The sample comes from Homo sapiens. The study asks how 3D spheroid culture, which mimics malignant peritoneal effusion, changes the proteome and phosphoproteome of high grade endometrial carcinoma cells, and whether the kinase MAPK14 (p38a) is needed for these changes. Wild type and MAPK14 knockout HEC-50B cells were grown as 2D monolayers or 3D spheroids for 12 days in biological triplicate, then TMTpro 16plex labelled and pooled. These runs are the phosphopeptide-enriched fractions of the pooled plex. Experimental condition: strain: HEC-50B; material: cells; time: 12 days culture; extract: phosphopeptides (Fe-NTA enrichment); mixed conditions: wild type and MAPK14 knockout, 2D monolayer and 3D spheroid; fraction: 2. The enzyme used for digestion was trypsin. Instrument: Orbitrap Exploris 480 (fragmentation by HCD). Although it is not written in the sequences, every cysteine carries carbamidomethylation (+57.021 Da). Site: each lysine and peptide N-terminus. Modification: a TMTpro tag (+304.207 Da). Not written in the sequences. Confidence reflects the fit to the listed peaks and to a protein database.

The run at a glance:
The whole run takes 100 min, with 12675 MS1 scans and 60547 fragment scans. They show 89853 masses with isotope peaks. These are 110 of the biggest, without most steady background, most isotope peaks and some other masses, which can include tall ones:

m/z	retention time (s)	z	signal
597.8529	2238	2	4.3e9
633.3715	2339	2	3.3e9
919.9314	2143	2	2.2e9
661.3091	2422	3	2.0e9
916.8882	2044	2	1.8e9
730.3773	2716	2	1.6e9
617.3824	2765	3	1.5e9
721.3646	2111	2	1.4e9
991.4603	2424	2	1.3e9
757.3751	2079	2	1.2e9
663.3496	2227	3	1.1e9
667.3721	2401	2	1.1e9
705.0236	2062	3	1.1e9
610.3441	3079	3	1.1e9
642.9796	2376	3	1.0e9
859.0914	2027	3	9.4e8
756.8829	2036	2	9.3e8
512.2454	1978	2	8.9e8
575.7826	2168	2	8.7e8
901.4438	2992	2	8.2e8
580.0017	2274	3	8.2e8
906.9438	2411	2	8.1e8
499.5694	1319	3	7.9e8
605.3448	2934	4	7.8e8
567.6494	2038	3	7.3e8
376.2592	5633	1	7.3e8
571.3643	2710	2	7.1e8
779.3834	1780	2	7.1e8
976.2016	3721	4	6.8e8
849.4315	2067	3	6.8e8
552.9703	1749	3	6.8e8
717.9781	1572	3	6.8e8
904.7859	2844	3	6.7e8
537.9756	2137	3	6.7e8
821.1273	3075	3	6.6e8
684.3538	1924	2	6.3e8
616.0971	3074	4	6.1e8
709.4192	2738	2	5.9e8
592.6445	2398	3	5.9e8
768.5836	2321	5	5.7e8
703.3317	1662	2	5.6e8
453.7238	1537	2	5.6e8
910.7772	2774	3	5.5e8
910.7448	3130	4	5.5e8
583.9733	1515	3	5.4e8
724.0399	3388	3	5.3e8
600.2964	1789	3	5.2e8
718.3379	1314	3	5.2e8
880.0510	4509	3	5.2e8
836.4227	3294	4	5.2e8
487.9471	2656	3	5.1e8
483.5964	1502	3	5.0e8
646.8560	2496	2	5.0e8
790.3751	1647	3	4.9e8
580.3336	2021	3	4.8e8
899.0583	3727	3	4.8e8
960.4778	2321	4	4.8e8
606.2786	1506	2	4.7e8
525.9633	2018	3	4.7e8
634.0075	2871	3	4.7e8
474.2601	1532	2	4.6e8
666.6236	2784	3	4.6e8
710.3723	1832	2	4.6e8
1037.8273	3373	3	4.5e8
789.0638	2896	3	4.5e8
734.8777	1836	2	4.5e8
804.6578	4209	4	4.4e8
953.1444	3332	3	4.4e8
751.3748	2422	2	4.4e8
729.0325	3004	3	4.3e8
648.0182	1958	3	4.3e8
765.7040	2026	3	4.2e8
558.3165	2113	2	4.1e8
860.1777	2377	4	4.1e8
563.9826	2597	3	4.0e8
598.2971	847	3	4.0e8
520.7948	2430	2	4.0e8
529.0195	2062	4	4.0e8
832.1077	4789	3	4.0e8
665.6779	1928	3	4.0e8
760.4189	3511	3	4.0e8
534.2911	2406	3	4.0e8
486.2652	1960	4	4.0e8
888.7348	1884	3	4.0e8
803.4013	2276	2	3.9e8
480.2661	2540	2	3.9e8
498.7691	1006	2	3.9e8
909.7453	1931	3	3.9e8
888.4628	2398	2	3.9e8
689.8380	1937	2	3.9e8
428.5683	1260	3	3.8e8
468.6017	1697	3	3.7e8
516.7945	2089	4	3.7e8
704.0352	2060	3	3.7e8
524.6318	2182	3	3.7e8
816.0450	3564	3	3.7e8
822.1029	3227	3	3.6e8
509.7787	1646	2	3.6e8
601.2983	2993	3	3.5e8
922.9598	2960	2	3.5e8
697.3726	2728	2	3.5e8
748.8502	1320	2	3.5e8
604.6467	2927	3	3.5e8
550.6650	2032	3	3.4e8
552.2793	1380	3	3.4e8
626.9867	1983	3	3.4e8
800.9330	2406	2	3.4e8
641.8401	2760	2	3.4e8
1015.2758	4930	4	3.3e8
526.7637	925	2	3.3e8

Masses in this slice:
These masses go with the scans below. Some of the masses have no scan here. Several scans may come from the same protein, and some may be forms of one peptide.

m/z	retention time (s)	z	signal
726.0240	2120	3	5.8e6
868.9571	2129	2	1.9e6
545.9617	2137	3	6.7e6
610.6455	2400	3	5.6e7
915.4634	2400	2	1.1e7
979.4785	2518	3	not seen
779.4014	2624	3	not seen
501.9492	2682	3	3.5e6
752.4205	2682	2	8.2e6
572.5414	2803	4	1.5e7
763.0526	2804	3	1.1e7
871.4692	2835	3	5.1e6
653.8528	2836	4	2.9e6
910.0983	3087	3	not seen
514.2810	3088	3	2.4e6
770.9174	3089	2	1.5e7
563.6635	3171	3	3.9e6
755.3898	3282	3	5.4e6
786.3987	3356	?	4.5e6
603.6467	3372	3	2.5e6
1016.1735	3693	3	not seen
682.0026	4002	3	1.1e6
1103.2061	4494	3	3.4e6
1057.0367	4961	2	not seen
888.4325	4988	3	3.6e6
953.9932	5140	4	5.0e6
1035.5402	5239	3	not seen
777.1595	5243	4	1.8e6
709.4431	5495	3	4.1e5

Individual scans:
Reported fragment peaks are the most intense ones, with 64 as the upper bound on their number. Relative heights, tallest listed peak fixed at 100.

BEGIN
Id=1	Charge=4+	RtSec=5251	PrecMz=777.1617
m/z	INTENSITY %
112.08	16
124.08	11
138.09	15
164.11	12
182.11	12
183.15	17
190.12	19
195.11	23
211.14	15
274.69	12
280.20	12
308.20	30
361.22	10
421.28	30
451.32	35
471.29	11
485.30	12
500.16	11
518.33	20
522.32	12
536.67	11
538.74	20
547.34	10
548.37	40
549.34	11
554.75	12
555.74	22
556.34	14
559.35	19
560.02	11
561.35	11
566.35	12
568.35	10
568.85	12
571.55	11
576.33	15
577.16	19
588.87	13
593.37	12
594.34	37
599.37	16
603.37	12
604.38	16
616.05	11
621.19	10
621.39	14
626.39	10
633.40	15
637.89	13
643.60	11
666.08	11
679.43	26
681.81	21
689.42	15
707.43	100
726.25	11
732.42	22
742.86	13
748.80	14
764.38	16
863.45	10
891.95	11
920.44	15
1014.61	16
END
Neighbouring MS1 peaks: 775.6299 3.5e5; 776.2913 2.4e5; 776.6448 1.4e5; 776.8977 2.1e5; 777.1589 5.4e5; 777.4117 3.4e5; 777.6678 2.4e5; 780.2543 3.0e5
Annotation: 451.32: y1+, 548.37: y2+, 274.69: y2++, 538.74: y6++, 594.34: b3+, 707.43: b4+, 1014.61: b7+, 732.42: y4-H3PO4+, 681.81: y10-H3PO4++, 891.95: y14-H3PO4++, 576.33: b3-H2O+, 689.42: b4-H2O+, 566.35: a3+, 679.43: a4+, 308.20: int. LPP, 421.28: int. LPPL, 500.16: int. PGDDD, 518.33: int. PPLPL
Rank 1: TSTLPPLPLPPLLPGDDDMDS[Phospho]PK with an M+1 precursor
Estimated confidence: 90%
Lower-ranked matches: none close
Source protein: Cyclin-dependent kinase 12 (CDK12, Q9NYV4)

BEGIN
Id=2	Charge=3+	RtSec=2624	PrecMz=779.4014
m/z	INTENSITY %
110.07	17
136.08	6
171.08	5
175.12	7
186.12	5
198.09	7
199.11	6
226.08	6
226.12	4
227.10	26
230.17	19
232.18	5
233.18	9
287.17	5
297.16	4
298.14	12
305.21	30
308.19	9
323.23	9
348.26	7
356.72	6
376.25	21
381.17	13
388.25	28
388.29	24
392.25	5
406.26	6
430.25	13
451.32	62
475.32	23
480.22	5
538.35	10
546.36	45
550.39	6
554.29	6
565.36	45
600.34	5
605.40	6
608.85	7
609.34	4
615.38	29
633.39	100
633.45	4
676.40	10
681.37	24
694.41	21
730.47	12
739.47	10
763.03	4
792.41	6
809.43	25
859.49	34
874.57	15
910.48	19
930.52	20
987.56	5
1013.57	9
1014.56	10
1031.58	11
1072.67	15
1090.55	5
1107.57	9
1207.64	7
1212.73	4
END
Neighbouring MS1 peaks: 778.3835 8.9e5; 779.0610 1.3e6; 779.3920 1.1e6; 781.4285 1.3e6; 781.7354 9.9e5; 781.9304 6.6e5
Annotation: 451.32: y1+, 565.36: y2+, 694.41: y3+, 809.43: y4+, 910.48: y5+, 376.25: b1+, 475.32: b2+, 546.36: b3+, 633.39: b4+, 859.49: b6+, 930.52: b7+, 1031.58: b8+, 676.40: y3-H2O+, 792.41: y4-NH3+, 1107.57: y7-H3PO4+, 554.29: y7-H3PO4++, 615.38: b4-H2O+, 1013.57: b8-H2O+, 348.26: a1+, 605.40: a4+, 199.11: int. PE-CO, 227.10: int. PE, 298.14: int. PEA, 305.21: cleaved tag, 1014.56: b8-H2O+ 13C
Rank 1: AVASPEATVS[Phospho]QTDENK with an M+1 precursor
Estimated confidence: 85%
Lower-ranked matches: none close
Source protein: WASH complex subunit 2A (WASHC2A, Q641Q2) (or a close relative)

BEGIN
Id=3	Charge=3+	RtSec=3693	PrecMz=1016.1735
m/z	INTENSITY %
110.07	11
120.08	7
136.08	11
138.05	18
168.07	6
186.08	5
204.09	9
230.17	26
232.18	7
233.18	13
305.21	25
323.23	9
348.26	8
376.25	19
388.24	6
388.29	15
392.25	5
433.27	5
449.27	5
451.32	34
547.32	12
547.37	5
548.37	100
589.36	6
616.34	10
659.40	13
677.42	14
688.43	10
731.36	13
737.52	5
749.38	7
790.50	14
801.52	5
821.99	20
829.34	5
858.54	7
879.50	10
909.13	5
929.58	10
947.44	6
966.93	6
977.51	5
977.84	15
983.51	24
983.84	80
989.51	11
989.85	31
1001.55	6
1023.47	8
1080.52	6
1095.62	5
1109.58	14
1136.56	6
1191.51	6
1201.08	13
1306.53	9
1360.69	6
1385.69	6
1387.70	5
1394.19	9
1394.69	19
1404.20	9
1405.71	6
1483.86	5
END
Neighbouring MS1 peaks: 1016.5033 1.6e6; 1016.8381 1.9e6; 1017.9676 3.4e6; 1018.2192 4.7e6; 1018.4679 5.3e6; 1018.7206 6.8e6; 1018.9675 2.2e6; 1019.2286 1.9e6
Annotation: 451.32: y1+, 548.37: y2+, 677.42: y3+, 790.50: y4+, 821.99: y12++, 879.50: y13++, 1001.55: y15++, 1109.58: y17++, 376.25: b1+, 433.27: b2+, 547.32: b3+, 829.34: b5+, 659.40: y3-H2O+, 616.34: b4-H3PO4+, 731.36: b5-H3PO4+, 947.44: b7-H3PO4+, 1191.51: b9-H3PO4+, 1306.53: b10-H3PO4+, 966.93: b16-H3PO4++, 1023.47: b17-H3PO4++, 1136.56: b19-H3PO4++, 1201.08: b20-H3PO4++, 348.26: a1+, 983.51: precursor-H3PO4+++, 305.21: cleaved tag, 983.84: precursor-H3PO4+++ 13C
Rank 1: AGNS[Phospho]DSEEDDANGRVELILEPK
Estimated confidence: 85%
Lower-ranked matches: AGNSDS[Phospho]EEDDANGRVELILEPK, probability 5%
Source protein: WASH complex subunit 2A (WASHC2A, Q641Q2) (or a close relative)

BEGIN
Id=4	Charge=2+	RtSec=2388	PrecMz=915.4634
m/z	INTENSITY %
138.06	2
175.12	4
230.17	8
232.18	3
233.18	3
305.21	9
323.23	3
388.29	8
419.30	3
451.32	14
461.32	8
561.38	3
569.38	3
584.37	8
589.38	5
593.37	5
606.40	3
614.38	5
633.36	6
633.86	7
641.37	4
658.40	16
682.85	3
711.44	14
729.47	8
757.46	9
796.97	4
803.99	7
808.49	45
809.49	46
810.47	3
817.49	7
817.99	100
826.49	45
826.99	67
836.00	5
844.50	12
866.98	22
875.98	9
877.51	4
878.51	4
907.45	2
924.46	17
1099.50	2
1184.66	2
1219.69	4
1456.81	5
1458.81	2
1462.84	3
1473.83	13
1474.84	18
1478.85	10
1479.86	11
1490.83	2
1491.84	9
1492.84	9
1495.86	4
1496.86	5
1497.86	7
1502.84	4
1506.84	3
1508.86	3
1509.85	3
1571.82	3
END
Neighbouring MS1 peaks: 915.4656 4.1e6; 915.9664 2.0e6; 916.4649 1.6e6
Annotation: 451.32: y1+, 614.38: y2+, 711.44: y3+, 808.49: y4+, 461.32: b1+, 589.38: b2+, 877.51: y5-H3PO4+, 658.40: b3-H3PO4+, 757.46: b4-H3PO4+, 924.46: b5-H3PO4+, 561.38: a2+, 305.21: cleaved tag, 809.49: y4+ 13C, 878.51: y5-H3PO4+ 13C
Rank 1: RQS[Phospho]VS[Phospho]PPYK
Estimated confidence: 99%
Lower-ranked matches: none close
Source protein: Cyclin-dependent kinase 12 (CDK12, Q9NYV4)

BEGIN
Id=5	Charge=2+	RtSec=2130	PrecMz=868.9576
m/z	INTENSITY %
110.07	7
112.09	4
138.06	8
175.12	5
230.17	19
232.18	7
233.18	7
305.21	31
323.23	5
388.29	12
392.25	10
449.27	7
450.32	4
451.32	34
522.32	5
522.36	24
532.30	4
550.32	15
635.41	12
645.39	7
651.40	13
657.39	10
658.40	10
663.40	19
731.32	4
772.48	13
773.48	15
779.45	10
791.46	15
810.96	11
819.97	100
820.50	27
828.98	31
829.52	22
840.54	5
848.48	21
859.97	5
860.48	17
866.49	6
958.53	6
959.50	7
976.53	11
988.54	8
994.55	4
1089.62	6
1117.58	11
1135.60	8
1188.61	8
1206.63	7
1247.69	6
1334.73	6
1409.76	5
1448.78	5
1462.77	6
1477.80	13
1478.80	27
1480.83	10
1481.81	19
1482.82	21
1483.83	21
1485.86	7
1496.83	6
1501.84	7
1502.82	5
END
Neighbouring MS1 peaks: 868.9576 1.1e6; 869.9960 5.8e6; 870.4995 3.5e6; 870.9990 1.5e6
Annotation: 451.32: y1+, 522.36: y2+, 651.40: y3+, 779.45: y4+, 392.25: b1+, 449.27: b2+, 550.32: b3+, 663.40: b4+, 791.46: b5+, 848.48: y5-H3PO4+, 976.53: y6-H3PO4+, 1089.62: y7-H3PO4+, 1247.69: y9-H3PO4+, 532.30: b3-H2O+, 645.39: b4-H2O+, 860.48: b6-H3PO4+, 988.54: b7-H3PO4+, 1117.58: b8-H3PO4+, 1188.61: b9-H3PO4+, 522.32: a3+, 635.41: a4+, 819.97: precursor-H3PO4++, 305.21: cleaved tag
Rank 1: SGTLQS[Phospho]QEAK
Estimated confidence: 99%
Lower-ranked matches: none close
Source protein: WASH complex subunit 2A (WASHC2A, Q641Q2) (or a close relative)

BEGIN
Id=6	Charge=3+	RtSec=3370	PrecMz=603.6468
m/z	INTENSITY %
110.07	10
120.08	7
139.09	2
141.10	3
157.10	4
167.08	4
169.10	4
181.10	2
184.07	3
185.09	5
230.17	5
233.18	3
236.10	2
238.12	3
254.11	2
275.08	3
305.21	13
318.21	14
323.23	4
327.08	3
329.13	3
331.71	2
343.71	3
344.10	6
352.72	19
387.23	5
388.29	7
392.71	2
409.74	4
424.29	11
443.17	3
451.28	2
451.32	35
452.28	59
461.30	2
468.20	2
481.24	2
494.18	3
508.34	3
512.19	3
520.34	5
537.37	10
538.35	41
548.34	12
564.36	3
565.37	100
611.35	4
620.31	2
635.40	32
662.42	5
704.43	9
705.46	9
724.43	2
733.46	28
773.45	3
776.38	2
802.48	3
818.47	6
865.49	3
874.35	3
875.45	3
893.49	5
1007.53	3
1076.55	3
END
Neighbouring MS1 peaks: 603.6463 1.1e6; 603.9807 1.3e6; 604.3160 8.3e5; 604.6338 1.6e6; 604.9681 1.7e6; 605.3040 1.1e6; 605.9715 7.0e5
Annotation: 451.32: y1+, 538.35: y2+, 635.40: y3+, 318.21: y3++, 452.28: b1+, 565.37: b2+, 662.42: b3+, 733.46: b4+, 893.49: b5+, 1007.53: b6+, 520.34: y2-H2O+, 704.43: y4-H3PO4+, 352.72: y4-H3PO4++, 818.47: y5-H3PO4+, 409.74: y5-H3PO4++, 1076.55: b7-H3PO4+, 424.29: a1+, 537.37: a2+, 705.46: a4+, 865.49: a5+, 141.10: int. PA-CO, 157.10: int. PS-CO, 167.08: int. PS-H2O, 169.10: int. PA, 185.09: int. PS, 275.08: int. CN, 329.13: int. PAC, 443.17: int. PACN, 120.08: imm(F), 305.21: cleaved tag
Rank 1: FLPACNS[Phospho]PSK
Estimated confidence: 99%
Lower-ranked matches: none close
Source protein: C2 domain-containing protein 5 (C2CD5, Q86YS7)

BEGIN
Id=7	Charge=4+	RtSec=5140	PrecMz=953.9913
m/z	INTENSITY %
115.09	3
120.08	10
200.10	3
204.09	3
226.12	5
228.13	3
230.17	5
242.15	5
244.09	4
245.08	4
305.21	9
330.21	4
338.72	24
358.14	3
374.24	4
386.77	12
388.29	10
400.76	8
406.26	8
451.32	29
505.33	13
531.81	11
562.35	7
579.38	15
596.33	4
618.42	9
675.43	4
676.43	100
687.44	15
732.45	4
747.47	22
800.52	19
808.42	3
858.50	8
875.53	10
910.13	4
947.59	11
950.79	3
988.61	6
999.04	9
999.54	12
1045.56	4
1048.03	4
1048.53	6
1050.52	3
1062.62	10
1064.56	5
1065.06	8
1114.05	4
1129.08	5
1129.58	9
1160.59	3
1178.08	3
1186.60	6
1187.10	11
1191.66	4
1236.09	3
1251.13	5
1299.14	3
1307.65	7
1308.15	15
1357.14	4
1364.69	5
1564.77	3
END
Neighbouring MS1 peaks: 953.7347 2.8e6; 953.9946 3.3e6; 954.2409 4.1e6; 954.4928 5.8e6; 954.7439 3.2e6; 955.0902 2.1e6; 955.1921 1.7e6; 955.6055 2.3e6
Annotation: 451.32: y1+, 579.38: y2+, 676.43: y3+, 338.72: y3++, 747.47: y4+, 374.24: y4++, 875.53: y5+, 988.61: y6+, 406.26: b1+, 505.33: b2+, 618.42: b3+, 1045.56: b6+, 1160.59: b7+, 1048.03: b12++, 562.35: y2-NH3+, 330.21: y3-NH3++, 858.50: y5-NH3+, 687.44: b4-H3PO4+, 800.52: b5-H3PO4+, 947.59: b6-H3PO4+, 1062.62: b7-H3PO4+, 1191.66: b8-H3PO4+, 1564.77: b11-H3PO4+, 999.04: b12-H3PO4++, 1064.56: b13-H3PO4++, 1129.08: b14-H3PO4++, 1186.60: b15-H3PO4++, 1307.65: b17-H3PO4++, 200.10: int. QA, 226.12: int. PQ, 228.13: int. NI, 242.15: int. IQ, 244.09: int. DQ, 245.08: int. DE, 358.14: int. DQN, 808.42: int. EDKM, 120.08: imm(F), 305.21: cleaved tag, 999.54: b12-H3PO4++ 13C, 1048.53: b12++ 13C, 1065.06: b13-H3PO4++ 13C, 1129.58: b14-H3PO4++ 13C, 1187.10: b15-H3PO4++ 13C, 1308.15: b17-H3PO4++ 13C
Rank 1: TVLS[Phospho]LFDEEEDKMEDQNIIQAPQK
Estimated confidence: 99%
Lower-ranked matches: none close
Source protein: WASH complex subunit 2A (WASHC2A, Q641Q2) (or a close relative)

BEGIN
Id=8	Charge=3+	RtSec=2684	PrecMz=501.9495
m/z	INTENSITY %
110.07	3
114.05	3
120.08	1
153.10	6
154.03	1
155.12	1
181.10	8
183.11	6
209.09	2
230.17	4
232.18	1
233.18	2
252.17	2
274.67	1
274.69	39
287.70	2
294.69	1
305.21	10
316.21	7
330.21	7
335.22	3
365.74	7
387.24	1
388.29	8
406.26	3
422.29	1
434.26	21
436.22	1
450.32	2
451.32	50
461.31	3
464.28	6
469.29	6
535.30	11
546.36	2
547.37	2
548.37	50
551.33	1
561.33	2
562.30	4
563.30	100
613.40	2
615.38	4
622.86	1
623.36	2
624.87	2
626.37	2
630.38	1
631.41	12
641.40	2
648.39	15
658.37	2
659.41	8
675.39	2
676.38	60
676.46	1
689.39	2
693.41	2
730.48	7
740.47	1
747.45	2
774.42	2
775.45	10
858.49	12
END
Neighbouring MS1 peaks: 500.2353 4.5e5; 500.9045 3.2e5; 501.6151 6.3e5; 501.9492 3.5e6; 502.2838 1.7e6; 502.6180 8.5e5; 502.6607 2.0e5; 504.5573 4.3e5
Annotation: 451.32: y1+, 548.37: y2+, 274.69: y2++, 434.26: b1+, 563.30: b2+, 676.38: b3+, 775.45: b4+, 631.41: y3-H3PO4+, 316.21: y3-H3PO4++, 730.48: y4-H3PO4+, 365.74: y4-H3PO4++, 422.29: y5-H3PO4++, 658.37: b3-H2O+, 858.49: b5-H3PO4+, 406.26: a1+, 535.30: a2+, 648.39: a3+, 747.45: a4+, 469.29: precursor-H3PO4+++, 305.21: cleaved tag
Rank 1: EEIVT[Phospho]PK
Estimated confidence: 99%
Lower-ranked matches: none close
Source protein: Cyclin-dependent kinase 12 (CDK12, Q9NYV4)

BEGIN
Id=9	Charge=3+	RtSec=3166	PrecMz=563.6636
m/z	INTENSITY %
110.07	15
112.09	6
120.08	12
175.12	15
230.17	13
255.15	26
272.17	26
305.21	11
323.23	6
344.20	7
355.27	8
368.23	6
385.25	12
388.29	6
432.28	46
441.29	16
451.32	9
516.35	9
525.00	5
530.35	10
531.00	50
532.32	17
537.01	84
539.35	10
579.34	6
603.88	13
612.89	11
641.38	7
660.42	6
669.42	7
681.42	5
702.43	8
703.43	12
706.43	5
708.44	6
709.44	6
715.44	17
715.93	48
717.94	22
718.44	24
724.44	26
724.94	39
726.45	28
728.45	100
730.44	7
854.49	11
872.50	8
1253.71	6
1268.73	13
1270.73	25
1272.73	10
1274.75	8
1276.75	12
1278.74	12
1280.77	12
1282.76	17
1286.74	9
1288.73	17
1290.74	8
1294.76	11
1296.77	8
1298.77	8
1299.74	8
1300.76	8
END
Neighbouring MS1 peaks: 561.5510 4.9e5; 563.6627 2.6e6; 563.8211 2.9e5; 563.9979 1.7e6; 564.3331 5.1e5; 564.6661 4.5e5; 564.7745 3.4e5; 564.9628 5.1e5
Annotation: 175.12: y1+, 272.17: y2+, 385.25: y3+, 532.32: y4+, 728.45: y6+, 579.34: b5++, 255.15: y2-NH3+, 368.23: y3-NH3+, 854.49: y8-H3PO4+, 432.28: b3-H3PO4++, 530.35: b5-H3PO4++, 603.88: b6-H3PO4++, 660.42: b7-H3PO4++, 531.00: precursor-H3PO4+++, 344.20: int. PVF, 112.09: imm(R-NH3), 120.08: imm(F), 305.21: cleaved tag
Rank 1: KGS[Phospho]PVFLPR
Estimated confidence: 99%
Lower-ranked matches: none close
Source protein: Cyclin-dependent kinase 12 (CDK12, Q9NYV4)

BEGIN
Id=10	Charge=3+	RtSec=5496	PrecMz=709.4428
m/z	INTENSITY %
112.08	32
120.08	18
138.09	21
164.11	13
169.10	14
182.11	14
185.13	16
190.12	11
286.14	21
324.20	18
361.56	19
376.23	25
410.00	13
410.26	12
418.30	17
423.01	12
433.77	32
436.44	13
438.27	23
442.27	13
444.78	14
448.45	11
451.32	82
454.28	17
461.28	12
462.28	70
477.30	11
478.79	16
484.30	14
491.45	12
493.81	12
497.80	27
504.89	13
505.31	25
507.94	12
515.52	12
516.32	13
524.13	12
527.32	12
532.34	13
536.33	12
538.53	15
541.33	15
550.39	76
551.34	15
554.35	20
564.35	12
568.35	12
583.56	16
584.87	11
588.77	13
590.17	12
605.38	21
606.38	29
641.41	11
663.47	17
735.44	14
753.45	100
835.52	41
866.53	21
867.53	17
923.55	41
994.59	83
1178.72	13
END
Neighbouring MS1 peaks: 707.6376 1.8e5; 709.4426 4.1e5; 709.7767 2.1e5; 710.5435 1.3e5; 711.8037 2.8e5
Annotation: 451.32: y1+, 550.39: y2+, 663.47: y3+, 835.52: y5+, 418.30: b1+, 606.38: b3+, 753.45: b4+, 866.53: b5+, 923.55: b6+, 994.59: b7+, 1178.72: b9+, 735.44: b4-H2O+, 286.14: int. IGD, 120.08: imm(F)
Rank 1: LTSFIGAIAIGDLVK
Estimated confidence: 99%
Lower-ranked matches: none close
Source protein: T-complex protein 1 subunit beta (CCT2, P78371)

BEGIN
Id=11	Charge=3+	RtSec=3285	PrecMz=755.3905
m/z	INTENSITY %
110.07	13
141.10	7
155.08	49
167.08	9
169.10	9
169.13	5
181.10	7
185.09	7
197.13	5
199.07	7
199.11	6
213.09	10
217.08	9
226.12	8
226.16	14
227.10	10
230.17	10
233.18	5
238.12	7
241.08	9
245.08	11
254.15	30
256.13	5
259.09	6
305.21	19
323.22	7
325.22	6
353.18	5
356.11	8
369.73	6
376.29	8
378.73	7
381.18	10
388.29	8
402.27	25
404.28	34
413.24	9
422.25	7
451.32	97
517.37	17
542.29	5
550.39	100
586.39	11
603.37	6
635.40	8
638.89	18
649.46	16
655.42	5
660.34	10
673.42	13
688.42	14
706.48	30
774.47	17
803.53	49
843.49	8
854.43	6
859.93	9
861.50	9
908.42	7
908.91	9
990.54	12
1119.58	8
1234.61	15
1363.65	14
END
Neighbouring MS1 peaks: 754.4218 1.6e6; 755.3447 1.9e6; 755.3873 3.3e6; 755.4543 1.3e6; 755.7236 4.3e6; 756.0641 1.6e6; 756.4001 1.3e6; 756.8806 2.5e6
Annotation: 451.32: y1+, 550.39: y2+, 649.46: y3+, 706.48: y4+, 803.53: y5+, 402.27: y5++, 404.28: b1+, 517.37: b2+, 586.39: b3-H3PO4+, 673.42: b4-H3PO4+, 774.47: b5-H3PO4+, 854.43: b5-H2O+, 861.50: b6-H3PO4+, 990.54: b7-H3PO4+, 1119.58: b8-H3PO4+, 1234.61: b9-H3PO4+, 1363.65: b10-H3PO4+, 376.29: a1+, 155.08: int. PG, 199.07: int. SE-H2O, 199.11: int. EP-CO, 217.08: int. SE, 227.10: int. EP, 241.08: int. EE-H2O, 245.08: int. ED, 254.15: int. PGV, 259.09: int. EE, 305.21: cleaved tag
Rank 1: VLS[Phospho]STSEEDEPGVVK
Estimated confidence: 70%
Lower-ranked matches: VLSS[Phospho]TSEEDEPGVVK, probability 20%; VLSST[Phospho]SEEDEPGVVK, probability 5%
Source protein: Nuclear receptor coactivator 7 (NCOA7, Q8NI08)

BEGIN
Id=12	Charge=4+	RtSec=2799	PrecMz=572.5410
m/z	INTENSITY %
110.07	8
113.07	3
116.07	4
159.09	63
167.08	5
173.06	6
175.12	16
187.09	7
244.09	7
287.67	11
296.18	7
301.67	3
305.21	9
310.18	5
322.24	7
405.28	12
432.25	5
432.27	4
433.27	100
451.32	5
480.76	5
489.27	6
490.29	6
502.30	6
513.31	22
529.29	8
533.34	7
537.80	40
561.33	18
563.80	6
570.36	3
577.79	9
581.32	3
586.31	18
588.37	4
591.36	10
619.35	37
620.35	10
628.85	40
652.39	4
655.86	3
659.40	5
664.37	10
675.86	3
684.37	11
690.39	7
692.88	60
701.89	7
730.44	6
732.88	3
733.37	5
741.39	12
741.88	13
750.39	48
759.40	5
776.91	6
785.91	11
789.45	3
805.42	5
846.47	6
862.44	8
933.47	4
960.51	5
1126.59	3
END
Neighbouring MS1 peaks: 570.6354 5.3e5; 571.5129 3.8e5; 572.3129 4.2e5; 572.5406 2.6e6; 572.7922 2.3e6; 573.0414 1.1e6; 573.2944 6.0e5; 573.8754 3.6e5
Annotation: 175.12: y1+, 513.31: y4+, 432.25: y7++, 489.27: y8++, 537.80: y9++, 433.27: b1+, 619.35: b2+, 690.39: b3+, 805.42: b4+, 862.44: b5+, 933.47: b6+, 652.39: y5-NH3+, 789.45: y6-NH3+, 846.47: y7-NH3+, 960.51: y8-NH3+, 480.76: y8-NH3++, 529.29: y9-NH3++, 628.85: y11-H3PO4++, 664.37: y12-H3PO4++, 692.88: y13-H3PO4++, 750.39: y14-H3PO4++, 785.91: y15-H3PO4++, 405.28: a1+, 591.36: a2+, 173.06: int. DG, 244.09: int. ADG, 110.07: imm(H), 159.09: imm(W), 305.21: cleaved tag
Rank 1: QWADGAIS[Phospho]PNGHRPQLR
Estimated confidence: 99%
Lower-ranked matches: none close
Source protein: WASH complex subunit 2A (WASHC2A, Q641Q2) (or a close relative)

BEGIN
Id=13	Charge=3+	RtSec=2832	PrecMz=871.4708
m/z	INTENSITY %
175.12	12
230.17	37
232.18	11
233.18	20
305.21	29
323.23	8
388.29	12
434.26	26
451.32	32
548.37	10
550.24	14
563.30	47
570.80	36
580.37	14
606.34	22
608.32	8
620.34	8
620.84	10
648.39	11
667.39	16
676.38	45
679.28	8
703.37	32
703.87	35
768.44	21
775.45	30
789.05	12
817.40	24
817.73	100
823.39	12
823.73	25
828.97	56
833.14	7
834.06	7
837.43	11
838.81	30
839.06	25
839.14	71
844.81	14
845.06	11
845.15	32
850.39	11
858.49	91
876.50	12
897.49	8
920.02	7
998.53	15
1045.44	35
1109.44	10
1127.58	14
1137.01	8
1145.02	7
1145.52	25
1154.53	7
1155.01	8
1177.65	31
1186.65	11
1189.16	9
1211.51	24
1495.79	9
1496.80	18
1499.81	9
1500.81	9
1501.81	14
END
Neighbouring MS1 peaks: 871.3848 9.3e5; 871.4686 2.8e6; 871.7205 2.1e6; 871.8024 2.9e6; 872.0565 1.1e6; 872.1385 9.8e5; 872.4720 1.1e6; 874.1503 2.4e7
Compared with scan 8, this peptide measures about 1108.56 Da heavier. The peaks in common include that scan's b1+, b2+, b3+, b4+ and y1+. Moved by the same mass, divided by the ion's charge: that scan's y2++ to 828.97 (y9++ here).
Annotation: 451.32: y1+, 580.37: y2+, 667.39: y3+, 768.44: y4+, 897.49: y5+, 998.53: y6+, 1127.58: y7+, 828.97: y9++, 434.26: b1+, 563.30: b2+, 676.38: b3+, 775.45: b4+, 920.02: y11-H3PO4++, 858.49: b5-H3PO4+, 648.39: a3+, 838.81: precursor-H3PO4+++, 305.21: cleaved tag, 839.14: precursor-H3PO4+++ 13C
Rank 1: EEIVT[Phospho]PKETETSEK
Estimated confidence: 99%
Lower-ranked matches: none close
Source protein: Cyclin-dependent kinase 12 (CDK12, Q9NYV4)

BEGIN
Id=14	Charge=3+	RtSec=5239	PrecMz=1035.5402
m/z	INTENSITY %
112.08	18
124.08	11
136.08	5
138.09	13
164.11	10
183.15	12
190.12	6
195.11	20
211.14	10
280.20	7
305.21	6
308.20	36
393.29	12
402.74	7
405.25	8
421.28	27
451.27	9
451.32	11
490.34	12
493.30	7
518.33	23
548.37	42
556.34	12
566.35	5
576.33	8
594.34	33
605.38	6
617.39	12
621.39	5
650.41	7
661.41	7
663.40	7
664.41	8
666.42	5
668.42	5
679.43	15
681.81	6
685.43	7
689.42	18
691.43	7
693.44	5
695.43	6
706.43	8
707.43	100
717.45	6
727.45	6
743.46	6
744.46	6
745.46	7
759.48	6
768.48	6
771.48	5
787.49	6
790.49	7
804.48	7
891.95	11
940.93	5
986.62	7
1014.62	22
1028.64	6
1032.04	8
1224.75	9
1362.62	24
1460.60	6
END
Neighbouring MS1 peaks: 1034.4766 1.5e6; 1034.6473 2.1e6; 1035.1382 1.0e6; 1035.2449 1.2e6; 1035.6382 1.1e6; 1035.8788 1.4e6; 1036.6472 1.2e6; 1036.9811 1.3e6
Annotation: 451.32: y1+, 548.37: y2+, 1460.60: y10+, 940.93: y14++, 493.30: b2+, 594.34: b3+, 707.43: b4+, 804.48: b5+, 1014.62: b7+, 1224.75: b9+, 617.39: y3-H3PO4+, 1362.62: y10-H3PO4+, 681.81: y10-H3PO4++, 891.95: y14-H3PO4++, 576.33: b3-H2O+, 689.42: b4-H2O+, 566.35: a3+, 679.43: a4+, 986.62: a7+, 183.15: int. LP-CO, 195.11: int. PP, 211.14: int. LP, 308.20: int. LPP, 405.25: int. PPLP, 421.28: int. LPPL, 518.33: int. PPLPL, 305.21: cleaved tag
Rank 1: TSTLPPLPLPPLLPGDDDMDS[Phospho]PK
Estimated confidence: 90%
Lower-ranked matches: none close
Source protein: Cyclin-dependent kinase 12 (CDK12, Q9NYV4)

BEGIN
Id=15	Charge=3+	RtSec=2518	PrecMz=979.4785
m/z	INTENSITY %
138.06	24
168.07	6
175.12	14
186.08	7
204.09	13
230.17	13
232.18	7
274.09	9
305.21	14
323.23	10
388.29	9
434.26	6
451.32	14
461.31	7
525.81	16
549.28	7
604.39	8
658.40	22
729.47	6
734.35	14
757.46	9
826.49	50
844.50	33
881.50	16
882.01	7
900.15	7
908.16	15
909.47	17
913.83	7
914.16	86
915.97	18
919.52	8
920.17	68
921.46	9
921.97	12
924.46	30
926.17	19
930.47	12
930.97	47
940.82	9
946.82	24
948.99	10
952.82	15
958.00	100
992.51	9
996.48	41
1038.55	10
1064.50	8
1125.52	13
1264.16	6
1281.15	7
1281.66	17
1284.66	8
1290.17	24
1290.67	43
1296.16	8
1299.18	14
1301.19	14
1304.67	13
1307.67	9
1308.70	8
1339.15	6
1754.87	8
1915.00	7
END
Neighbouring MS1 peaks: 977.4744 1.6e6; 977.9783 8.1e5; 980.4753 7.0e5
Annotation: 175.12: y1+, 996.48: y9+, 1125.52: y10+, 909.47: y13++, 1915.00: y14+, 958.00: y14++, 461.31: b1+, 948.99: y14-H2O++, 992.51: y15-H3PO4++, 658.40: b3-H3PO4+, 757.46: b4-H3PO4+, 924.46: b5-H3PO4+, 946.82: precursor-H3PO4+++, 919.52: int. PPYKE, 305.21: cleaved tag
Rank 1: RQS[Phospho]VS[Phospho]PPYKEPSAYQSSTR
Estimated confidence: 90%
Lower-ranked matches: none close
Source protein: Cyclin-dependent kinase 12 (CDK12, Q9NYV4)

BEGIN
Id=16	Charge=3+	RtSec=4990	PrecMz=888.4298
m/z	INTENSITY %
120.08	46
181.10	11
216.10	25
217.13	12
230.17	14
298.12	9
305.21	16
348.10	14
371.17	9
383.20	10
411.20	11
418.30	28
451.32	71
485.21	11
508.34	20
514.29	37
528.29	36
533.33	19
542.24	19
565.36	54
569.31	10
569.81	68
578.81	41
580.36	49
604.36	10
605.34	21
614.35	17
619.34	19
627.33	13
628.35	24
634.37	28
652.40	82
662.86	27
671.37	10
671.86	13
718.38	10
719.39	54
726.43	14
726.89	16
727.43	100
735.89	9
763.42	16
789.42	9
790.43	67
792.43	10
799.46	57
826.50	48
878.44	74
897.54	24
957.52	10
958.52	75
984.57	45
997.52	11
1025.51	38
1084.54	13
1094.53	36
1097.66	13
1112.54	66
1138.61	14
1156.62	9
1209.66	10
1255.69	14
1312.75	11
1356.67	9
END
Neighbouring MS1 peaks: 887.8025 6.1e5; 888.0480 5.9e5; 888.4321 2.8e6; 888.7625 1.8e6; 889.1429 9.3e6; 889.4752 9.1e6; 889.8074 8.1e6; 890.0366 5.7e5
Annotation: 451.32: y1+, 508.34: y2+, 565.36: y3+, 652.40: y4+, 799.46: y5+, 418.30: b1+, 634.37: b3+, 763.42: b4+, 878.44: b5+, 1025.51: b6+, 1112.54: b7+, 1356.67: b9+, 1209.66: y11-H3PO4+, 1094.53: b7-H2O+, 997.52: a6+, 1084.54: a7+, 120.08: imm(F), 305.21: cleaved tag
Rank 1: LTDEDFSPFGS[Phospho]GGGLFSGGK
Estimated confidence: 85%
Lower-ranked matches: none close
Source protein: WASH complex subunit 2A (WASHC2A, Q641Q2) (or a close relative)

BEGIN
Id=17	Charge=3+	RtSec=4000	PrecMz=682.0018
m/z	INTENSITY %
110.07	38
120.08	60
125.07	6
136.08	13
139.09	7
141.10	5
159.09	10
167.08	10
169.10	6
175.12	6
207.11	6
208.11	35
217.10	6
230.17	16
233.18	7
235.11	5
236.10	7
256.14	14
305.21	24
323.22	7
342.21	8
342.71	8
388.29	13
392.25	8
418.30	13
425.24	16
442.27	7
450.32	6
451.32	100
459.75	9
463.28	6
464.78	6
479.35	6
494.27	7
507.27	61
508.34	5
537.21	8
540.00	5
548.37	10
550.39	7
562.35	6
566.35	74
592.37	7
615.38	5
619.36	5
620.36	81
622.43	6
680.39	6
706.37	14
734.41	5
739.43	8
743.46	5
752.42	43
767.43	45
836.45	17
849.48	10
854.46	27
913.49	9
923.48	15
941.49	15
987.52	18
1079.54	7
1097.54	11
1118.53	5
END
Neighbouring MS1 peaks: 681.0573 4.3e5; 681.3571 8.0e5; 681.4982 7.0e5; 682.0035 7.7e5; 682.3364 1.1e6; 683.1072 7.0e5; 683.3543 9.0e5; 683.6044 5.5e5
Annotation: 451.32: y1+, 566.35: y2+, 752.42: y3+, 849.48: y4+, 425.24: y4++, 392.25: b1+, 507.27: b2+, 620.36: b3+, 767.43: b4+, 854.46: b5+, 941.49: b6+, 734.41: y3-H2O+, 459.75: y5-H3PO4++, 836.45: b5-H2O+, 923.48: b6-H2O+, 1097.54: b8-H3PO4+, 592.37: a3+, 739.43: a4+, 913.49: a6+, 207.11: int. FS-CO, 217.10: int. FS-H2O, 235.11: int. FS, 120.08: imm(F), 159.09: imm(W), 305.21: cleaved tag
Rank 1: SDLFSSSS[Phospho]PWDK
Estimated confidence: 95%
Lower-ranked matches: none close
Source protein: WASH complex subunit 2A (WASHC2A, Q641Q2) (or a close relative)

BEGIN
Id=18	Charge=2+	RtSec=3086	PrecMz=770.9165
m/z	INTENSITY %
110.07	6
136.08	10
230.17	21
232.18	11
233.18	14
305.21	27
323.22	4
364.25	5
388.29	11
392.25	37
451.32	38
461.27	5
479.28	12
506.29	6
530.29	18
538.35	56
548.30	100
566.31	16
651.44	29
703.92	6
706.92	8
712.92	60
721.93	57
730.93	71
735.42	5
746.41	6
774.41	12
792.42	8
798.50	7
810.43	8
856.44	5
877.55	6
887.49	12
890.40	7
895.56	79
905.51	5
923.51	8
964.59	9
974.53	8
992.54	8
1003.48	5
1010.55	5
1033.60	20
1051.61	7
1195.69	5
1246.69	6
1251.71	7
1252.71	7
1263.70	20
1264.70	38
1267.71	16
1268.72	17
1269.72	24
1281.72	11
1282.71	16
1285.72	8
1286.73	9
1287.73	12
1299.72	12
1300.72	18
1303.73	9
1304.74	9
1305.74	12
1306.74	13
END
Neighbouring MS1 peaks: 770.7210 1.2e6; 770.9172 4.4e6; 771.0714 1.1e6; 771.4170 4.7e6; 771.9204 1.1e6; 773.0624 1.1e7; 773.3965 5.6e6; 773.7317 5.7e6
Annotation: 451.32: y1+, 538.35: y2+, 651.44: y3+, 798.50: y4+, 895.56: y5+, 392.25: b1+, 479.28: b2+, 890.40: b5+, 1003.48: b6+, 877.55: y5-H2O+, 964.59: y6-H3PO4+, 1051.61: y7-H3PO4+, 461.27: b2-H2O+, 548.30: b3-H3PO4+, 792.42: b5-H3PO4+, 905.51: b6-H3PO4+, 992.54: b7-H3PO4+, 364.25: a1+, 721.93: precursor-H3PO4++, 305.21: cleaved tag
Rank 1: SSS[Phospho]PFLSK
Estimated confidence: 99%
Lower-ranked matches: none close
Source protein: Cyclin-dependent kinase 12 (CDK12, Q9NYV4)

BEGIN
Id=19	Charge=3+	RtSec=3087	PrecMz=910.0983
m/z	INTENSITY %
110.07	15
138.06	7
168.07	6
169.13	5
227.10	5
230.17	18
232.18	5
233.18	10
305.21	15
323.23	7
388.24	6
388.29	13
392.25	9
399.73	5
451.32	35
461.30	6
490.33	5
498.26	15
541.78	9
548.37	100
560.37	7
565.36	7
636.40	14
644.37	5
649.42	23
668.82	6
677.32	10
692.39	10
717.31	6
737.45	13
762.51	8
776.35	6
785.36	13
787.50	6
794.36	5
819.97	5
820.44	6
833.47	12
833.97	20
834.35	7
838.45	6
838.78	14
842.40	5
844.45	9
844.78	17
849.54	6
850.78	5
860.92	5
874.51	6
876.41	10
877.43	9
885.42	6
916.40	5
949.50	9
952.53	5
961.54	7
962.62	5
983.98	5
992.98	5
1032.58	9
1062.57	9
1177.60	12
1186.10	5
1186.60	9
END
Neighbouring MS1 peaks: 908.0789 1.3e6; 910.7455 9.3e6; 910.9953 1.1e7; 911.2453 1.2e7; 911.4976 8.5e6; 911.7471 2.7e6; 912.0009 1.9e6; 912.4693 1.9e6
Annotation: 451.32: y1+, 548.37: y2+, 649.42: y3+, 762.51: y4+, 849.54: y5+, 962.62: y6+, 392.25: b1+, 399.73: b4++, 498.26: b6-H3PO4++, 541.78: b7-H3PO4++, 834.35: b12-H3PO4++, 305.21: cleaved tag
Rank 1: SYSRQS[Phospho]SSS[Phospho]DTDLSLTPK with an M+1 precursor
Estimated confidence: 40%
Lower-ranked matches: SYSRQS[Phospho]SS[Phospho]SDTDLSLTPK with an M+1 precursor, probability 30%; SYSRQS[Phospho]SSSDT[Phospho]DLSLTPK with an M+1 precursor, probability 15%
Source protein: C2 domain-containing protein 5 (C2CD5, Q86YS7)

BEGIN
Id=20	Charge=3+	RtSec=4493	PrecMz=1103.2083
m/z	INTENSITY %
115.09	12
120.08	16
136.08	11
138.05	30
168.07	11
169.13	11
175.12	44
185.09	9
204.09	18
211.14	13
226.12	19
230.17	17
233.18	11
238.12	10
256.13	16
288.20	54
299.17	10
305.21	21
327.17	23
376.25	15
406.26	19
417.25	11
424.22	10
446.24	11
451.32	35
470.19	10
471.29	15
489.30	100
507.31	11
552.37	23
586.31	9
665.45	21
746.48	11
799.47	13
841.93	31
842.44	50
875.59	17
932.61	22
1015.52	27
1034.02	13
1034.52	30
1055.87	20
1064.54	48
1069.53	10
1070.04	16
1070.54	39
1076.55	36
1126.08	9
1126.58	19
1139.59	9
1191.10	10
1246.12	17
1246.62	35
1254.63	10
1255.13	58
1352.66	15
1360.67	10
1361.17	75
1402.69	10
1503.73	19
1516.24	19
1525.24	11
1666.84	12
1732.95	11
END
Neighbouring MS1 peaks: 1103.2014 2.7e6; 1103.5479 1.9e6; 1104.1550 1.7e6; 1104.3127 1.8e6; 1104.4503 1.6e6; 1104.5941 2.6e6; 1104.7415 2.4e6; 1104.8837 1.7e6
Annotation: 175.12: y1+, 288.20: y2+, 417.25: y3+, 1015.52: y8+, 586.31: y9++, 841.93: y13++, 1034.02: y17++, 1069.53: y18++, 1126.08: y19++, 1254.63: y21++, 1360.67: y23++, 406.26: b1+, 1246.12: y21-NH3++, 489.30: b2-H3PO4+, 238.12: int. PAS-H2O, 256.13: int. PAS, 327.17: int. APAS, 470.19: int. PDQE, 305.21: cleaved tag, 842.44: y13++ 13C, 1034.52: y17++ 13C, 1070.04: y18++ 13C, 1070.54: y18++ 13C2, 1126.58: y19++ 13C, 1246.62: y21-NH3++ 13C, 1255.13: y21++ 13C, 1361.17: y23++ 13C
Rank 1: TT[Phospho]PDQELAPASEPVWERPWSVEEIR with an M+1 precursor
Estimated confidence: 98%
Lower-ranked matches: none close
Source protein: WASH complex subunit 2A (WASHC2A, Q641Q2)

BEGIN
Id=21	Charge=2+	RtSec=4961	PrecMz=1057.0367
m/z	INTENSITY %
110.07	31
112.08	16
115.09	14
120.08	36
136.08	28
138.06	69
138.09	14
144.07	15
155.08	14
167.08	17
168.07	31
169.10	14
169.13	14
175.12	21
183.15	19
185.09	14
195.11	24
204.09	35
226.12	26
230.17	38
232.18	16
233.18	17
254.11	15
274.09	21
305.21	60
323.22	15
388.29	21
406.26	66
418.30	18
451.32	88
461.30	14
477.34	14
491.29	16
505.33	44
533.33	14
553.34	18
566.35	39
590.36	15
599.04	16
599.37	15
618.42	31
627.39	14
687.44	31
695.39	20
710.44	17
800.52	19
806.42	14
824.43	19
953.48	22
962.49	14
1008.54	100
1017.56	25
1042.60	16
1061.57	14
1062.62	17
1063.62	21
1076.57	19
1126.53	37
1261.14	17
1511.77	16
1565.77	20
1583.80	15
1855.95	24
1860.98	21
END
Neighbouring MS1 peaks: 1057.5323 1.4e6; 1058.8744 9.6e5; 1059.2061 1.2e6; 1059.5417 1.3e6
Relative to scan 7, this peptide measures about 1699.88 Da lighter. The peaks in common include scan 7's b1+, b2+, b3+ and y1+.
Annotation: 451.32: y1+, 566.35: y2+, 695.39: y3+, 824.43: y4+, 953.48: y5+, 406.26: b1+, 505.33: b2+, 618.42: b3+, 806.42: y4-H2O+, 687.44: b4-H3PO4+, 800.52: b5-H3PO4+, 1062.62: b7-H3PO4+, 477.34: a2+, 120.08: imm(F), 305.21: cleaved tag, 1063.62: b7-H3PO4+ 13C
Rank 1: TVLS[Phospho]LFDEEEDK
Estimated confidence: 99%
Lower-ranked matches: none close
Source protein: WASH complex subunit 2A (WASHC2A, Q641Q2) (or a close relative)

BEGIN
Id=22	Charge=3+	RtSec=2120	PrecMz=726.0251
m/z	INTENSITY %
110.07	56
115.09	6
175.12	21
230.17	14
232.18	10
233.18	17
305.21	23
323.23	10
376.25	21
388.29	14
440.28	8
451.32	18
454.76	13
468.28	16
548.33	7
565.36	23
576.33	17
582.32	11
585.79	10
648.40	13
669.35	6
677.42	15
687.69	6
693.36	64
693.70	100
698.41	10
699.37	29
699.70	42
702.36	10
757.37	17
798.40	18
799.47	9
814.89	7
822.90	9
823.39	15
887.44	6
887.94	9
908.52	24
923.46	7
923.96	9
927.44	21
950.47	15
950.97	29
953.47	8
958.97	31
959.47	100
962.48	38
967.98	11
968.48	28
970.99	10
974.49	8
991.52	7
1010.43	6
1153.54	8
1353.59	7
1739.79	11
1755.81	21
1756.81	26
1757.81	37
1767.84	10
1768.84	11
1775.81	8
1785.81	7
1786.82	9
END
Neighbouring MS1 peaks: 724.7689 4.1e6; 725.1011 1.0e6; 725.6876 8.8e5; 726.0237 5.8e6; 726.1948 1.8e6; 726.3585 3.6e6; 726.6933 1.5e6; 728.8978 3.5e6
Annotation: 451.32: y1+, 565.36: y2+, 468.28: b1+, 582.32: b2+, 669.35: b3+, 798.40: b4+, 927.44: b5+, 585.79: b7++, 548.33: y2-NH3+, 648.40: y3-H3PO4+, 908.52: y5-H3PO4+, 454.76: y5-H3PO4++, 576.33: y7-H3PO4++, 1153.54: b7-NH3+, 757.37: b10-H3PO4++, 440.28: a1+, 693.36: precursor-H3PO4+++, 305.21: cleaved tag, 693.70: precursor-H3PO4+++ 13C
Rank 1: YNSEESRPYT[Phospho]NK
Estimated confidence: 99%
Lower-ranked matches: none close
Source protein: Cyclin-dependent kinase 12 (CDK12, Q9NYV4)

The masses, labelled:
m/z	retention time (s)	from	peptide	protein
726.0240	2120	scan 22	YNSEESRPYT[Phospho]NK	CDK12
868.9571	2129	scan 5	SGTLQS[Phospho]QEAK	WASHC2A (or a close relative)
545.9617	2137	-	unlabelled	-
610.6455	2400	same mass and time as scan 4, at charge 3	RQS[Phospho]VS[Phospho]PPYK	CDK12
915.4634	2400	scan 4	RQS[Phospho]VS[Phospho]PPYK	CDK12
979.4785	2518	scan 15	RQS[Phospho]VS[Phospho]PPYKEPSAYQSSTR	CDK12
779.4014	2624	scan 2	AVASPEATVS[Phospho]QTDENK with an M+1 precursor	WASHC2A (or a close relative)
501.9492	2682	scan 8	EEIVT[Phospho]PK	CDK12
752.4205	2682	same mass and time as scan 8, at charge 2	EEIVT[Phospho]PK	CDK12
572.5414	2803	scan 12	QWADGAIS[Phospho]PNGHRPQLR	WASHC2A (or a close relative)
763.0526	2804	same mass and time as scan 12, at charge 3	QWADGAIS[Phospho]PNGHRPQLR	WASHC2A (or a close relative)
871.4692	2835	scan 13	EEIVT[Phospho]PKETETSEK	CDK12
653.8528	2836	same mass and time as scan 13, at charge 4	EEIVT[Phospho]PKETETSEK	CDK12
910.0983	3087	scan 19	SYSRQS[Phospho]SSS[Phospho]DTDLSLTPK with an M+1 precursor (site uncertain)	C2CD5
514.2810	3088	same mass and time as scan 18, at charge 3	SSS[Phospho]PFLSK	CDK12
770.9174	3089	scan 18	SSS[Phospho]PFLSK	CDK12
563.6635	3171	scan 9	KGS[Phospho]PVFLPR	CDK12
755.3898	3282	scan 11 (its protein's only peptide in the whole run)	VLS[Phospho]STSEEDEPGVVK (site uncertain)	NCOA7 (rests on one peptide)
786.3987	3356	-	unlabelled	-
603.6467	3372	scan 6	FLPACNS[Phospho]PSK	C2CD5
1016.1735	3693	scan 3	AGNS[Phospho]DSEEDDANGRVELILEPK (site uncertain)	WASHC2A (or a close relative)
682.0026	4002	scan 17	SDLFSSSS[Phospho]PWDK	WASHC2A (or a close relative)
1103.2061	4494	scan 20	TT[Phospho]PDQELAPASEPVWERPWSVEEIR with an M+1 precursor	WASHC2A
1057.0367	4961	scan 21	TVLS[Phospho]LFDEEEDK	WASHC2A (or a close relative)
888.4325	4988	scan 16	LTDEDFSPFGS[Phospho]GGGLFSGGK	WASHC2A (or a close relative)
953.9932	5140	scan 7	TVLS[Phospho]LFDEEEDKMEDQNIIQAPQK	WASHC2A (or a close relative)
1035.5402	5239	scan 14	TSTLPPLPLPPLLPGDDDMDS[Phospho]PK	CDK12
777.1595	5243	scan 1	TSTLPPLPLPPLLPGDDDMDS[Phospho]PK with an M+1 precursor	CDK12
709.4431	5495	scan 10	LTSFIGAIAIGDLVK	CCT2

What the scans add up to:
- Scans 1, 4, 8, 9, 13, 14, 15, 18 and 22: 8 peptides of Cyclin-dependent kinase 12 (CDK12, Q9NYV4). These scans cover residues 272-290, 332-339, 421-429, 510-523, 624-646 and 884-895 of its 1490 residues.
- Scans 2, 3, 5, 7, 12, 16, 17, 20 and 21: 9 peptides of WASH complex subunit 2A (WASHC2A, Q641Q2). These scans cover residues 5-29, 155-176, 346-365, 495-510, 648-657, 780-791, 799-822 and 1068-1084 of its 1341 residues. 8 of the peptides could also come from a close relative.
- Scans 6 and 19: 2 peptides of C2 domain-containing protein 5 (C2CD5, Q86YS7). These scans cover residues 254-263 and 299-316 of its 1000 residues.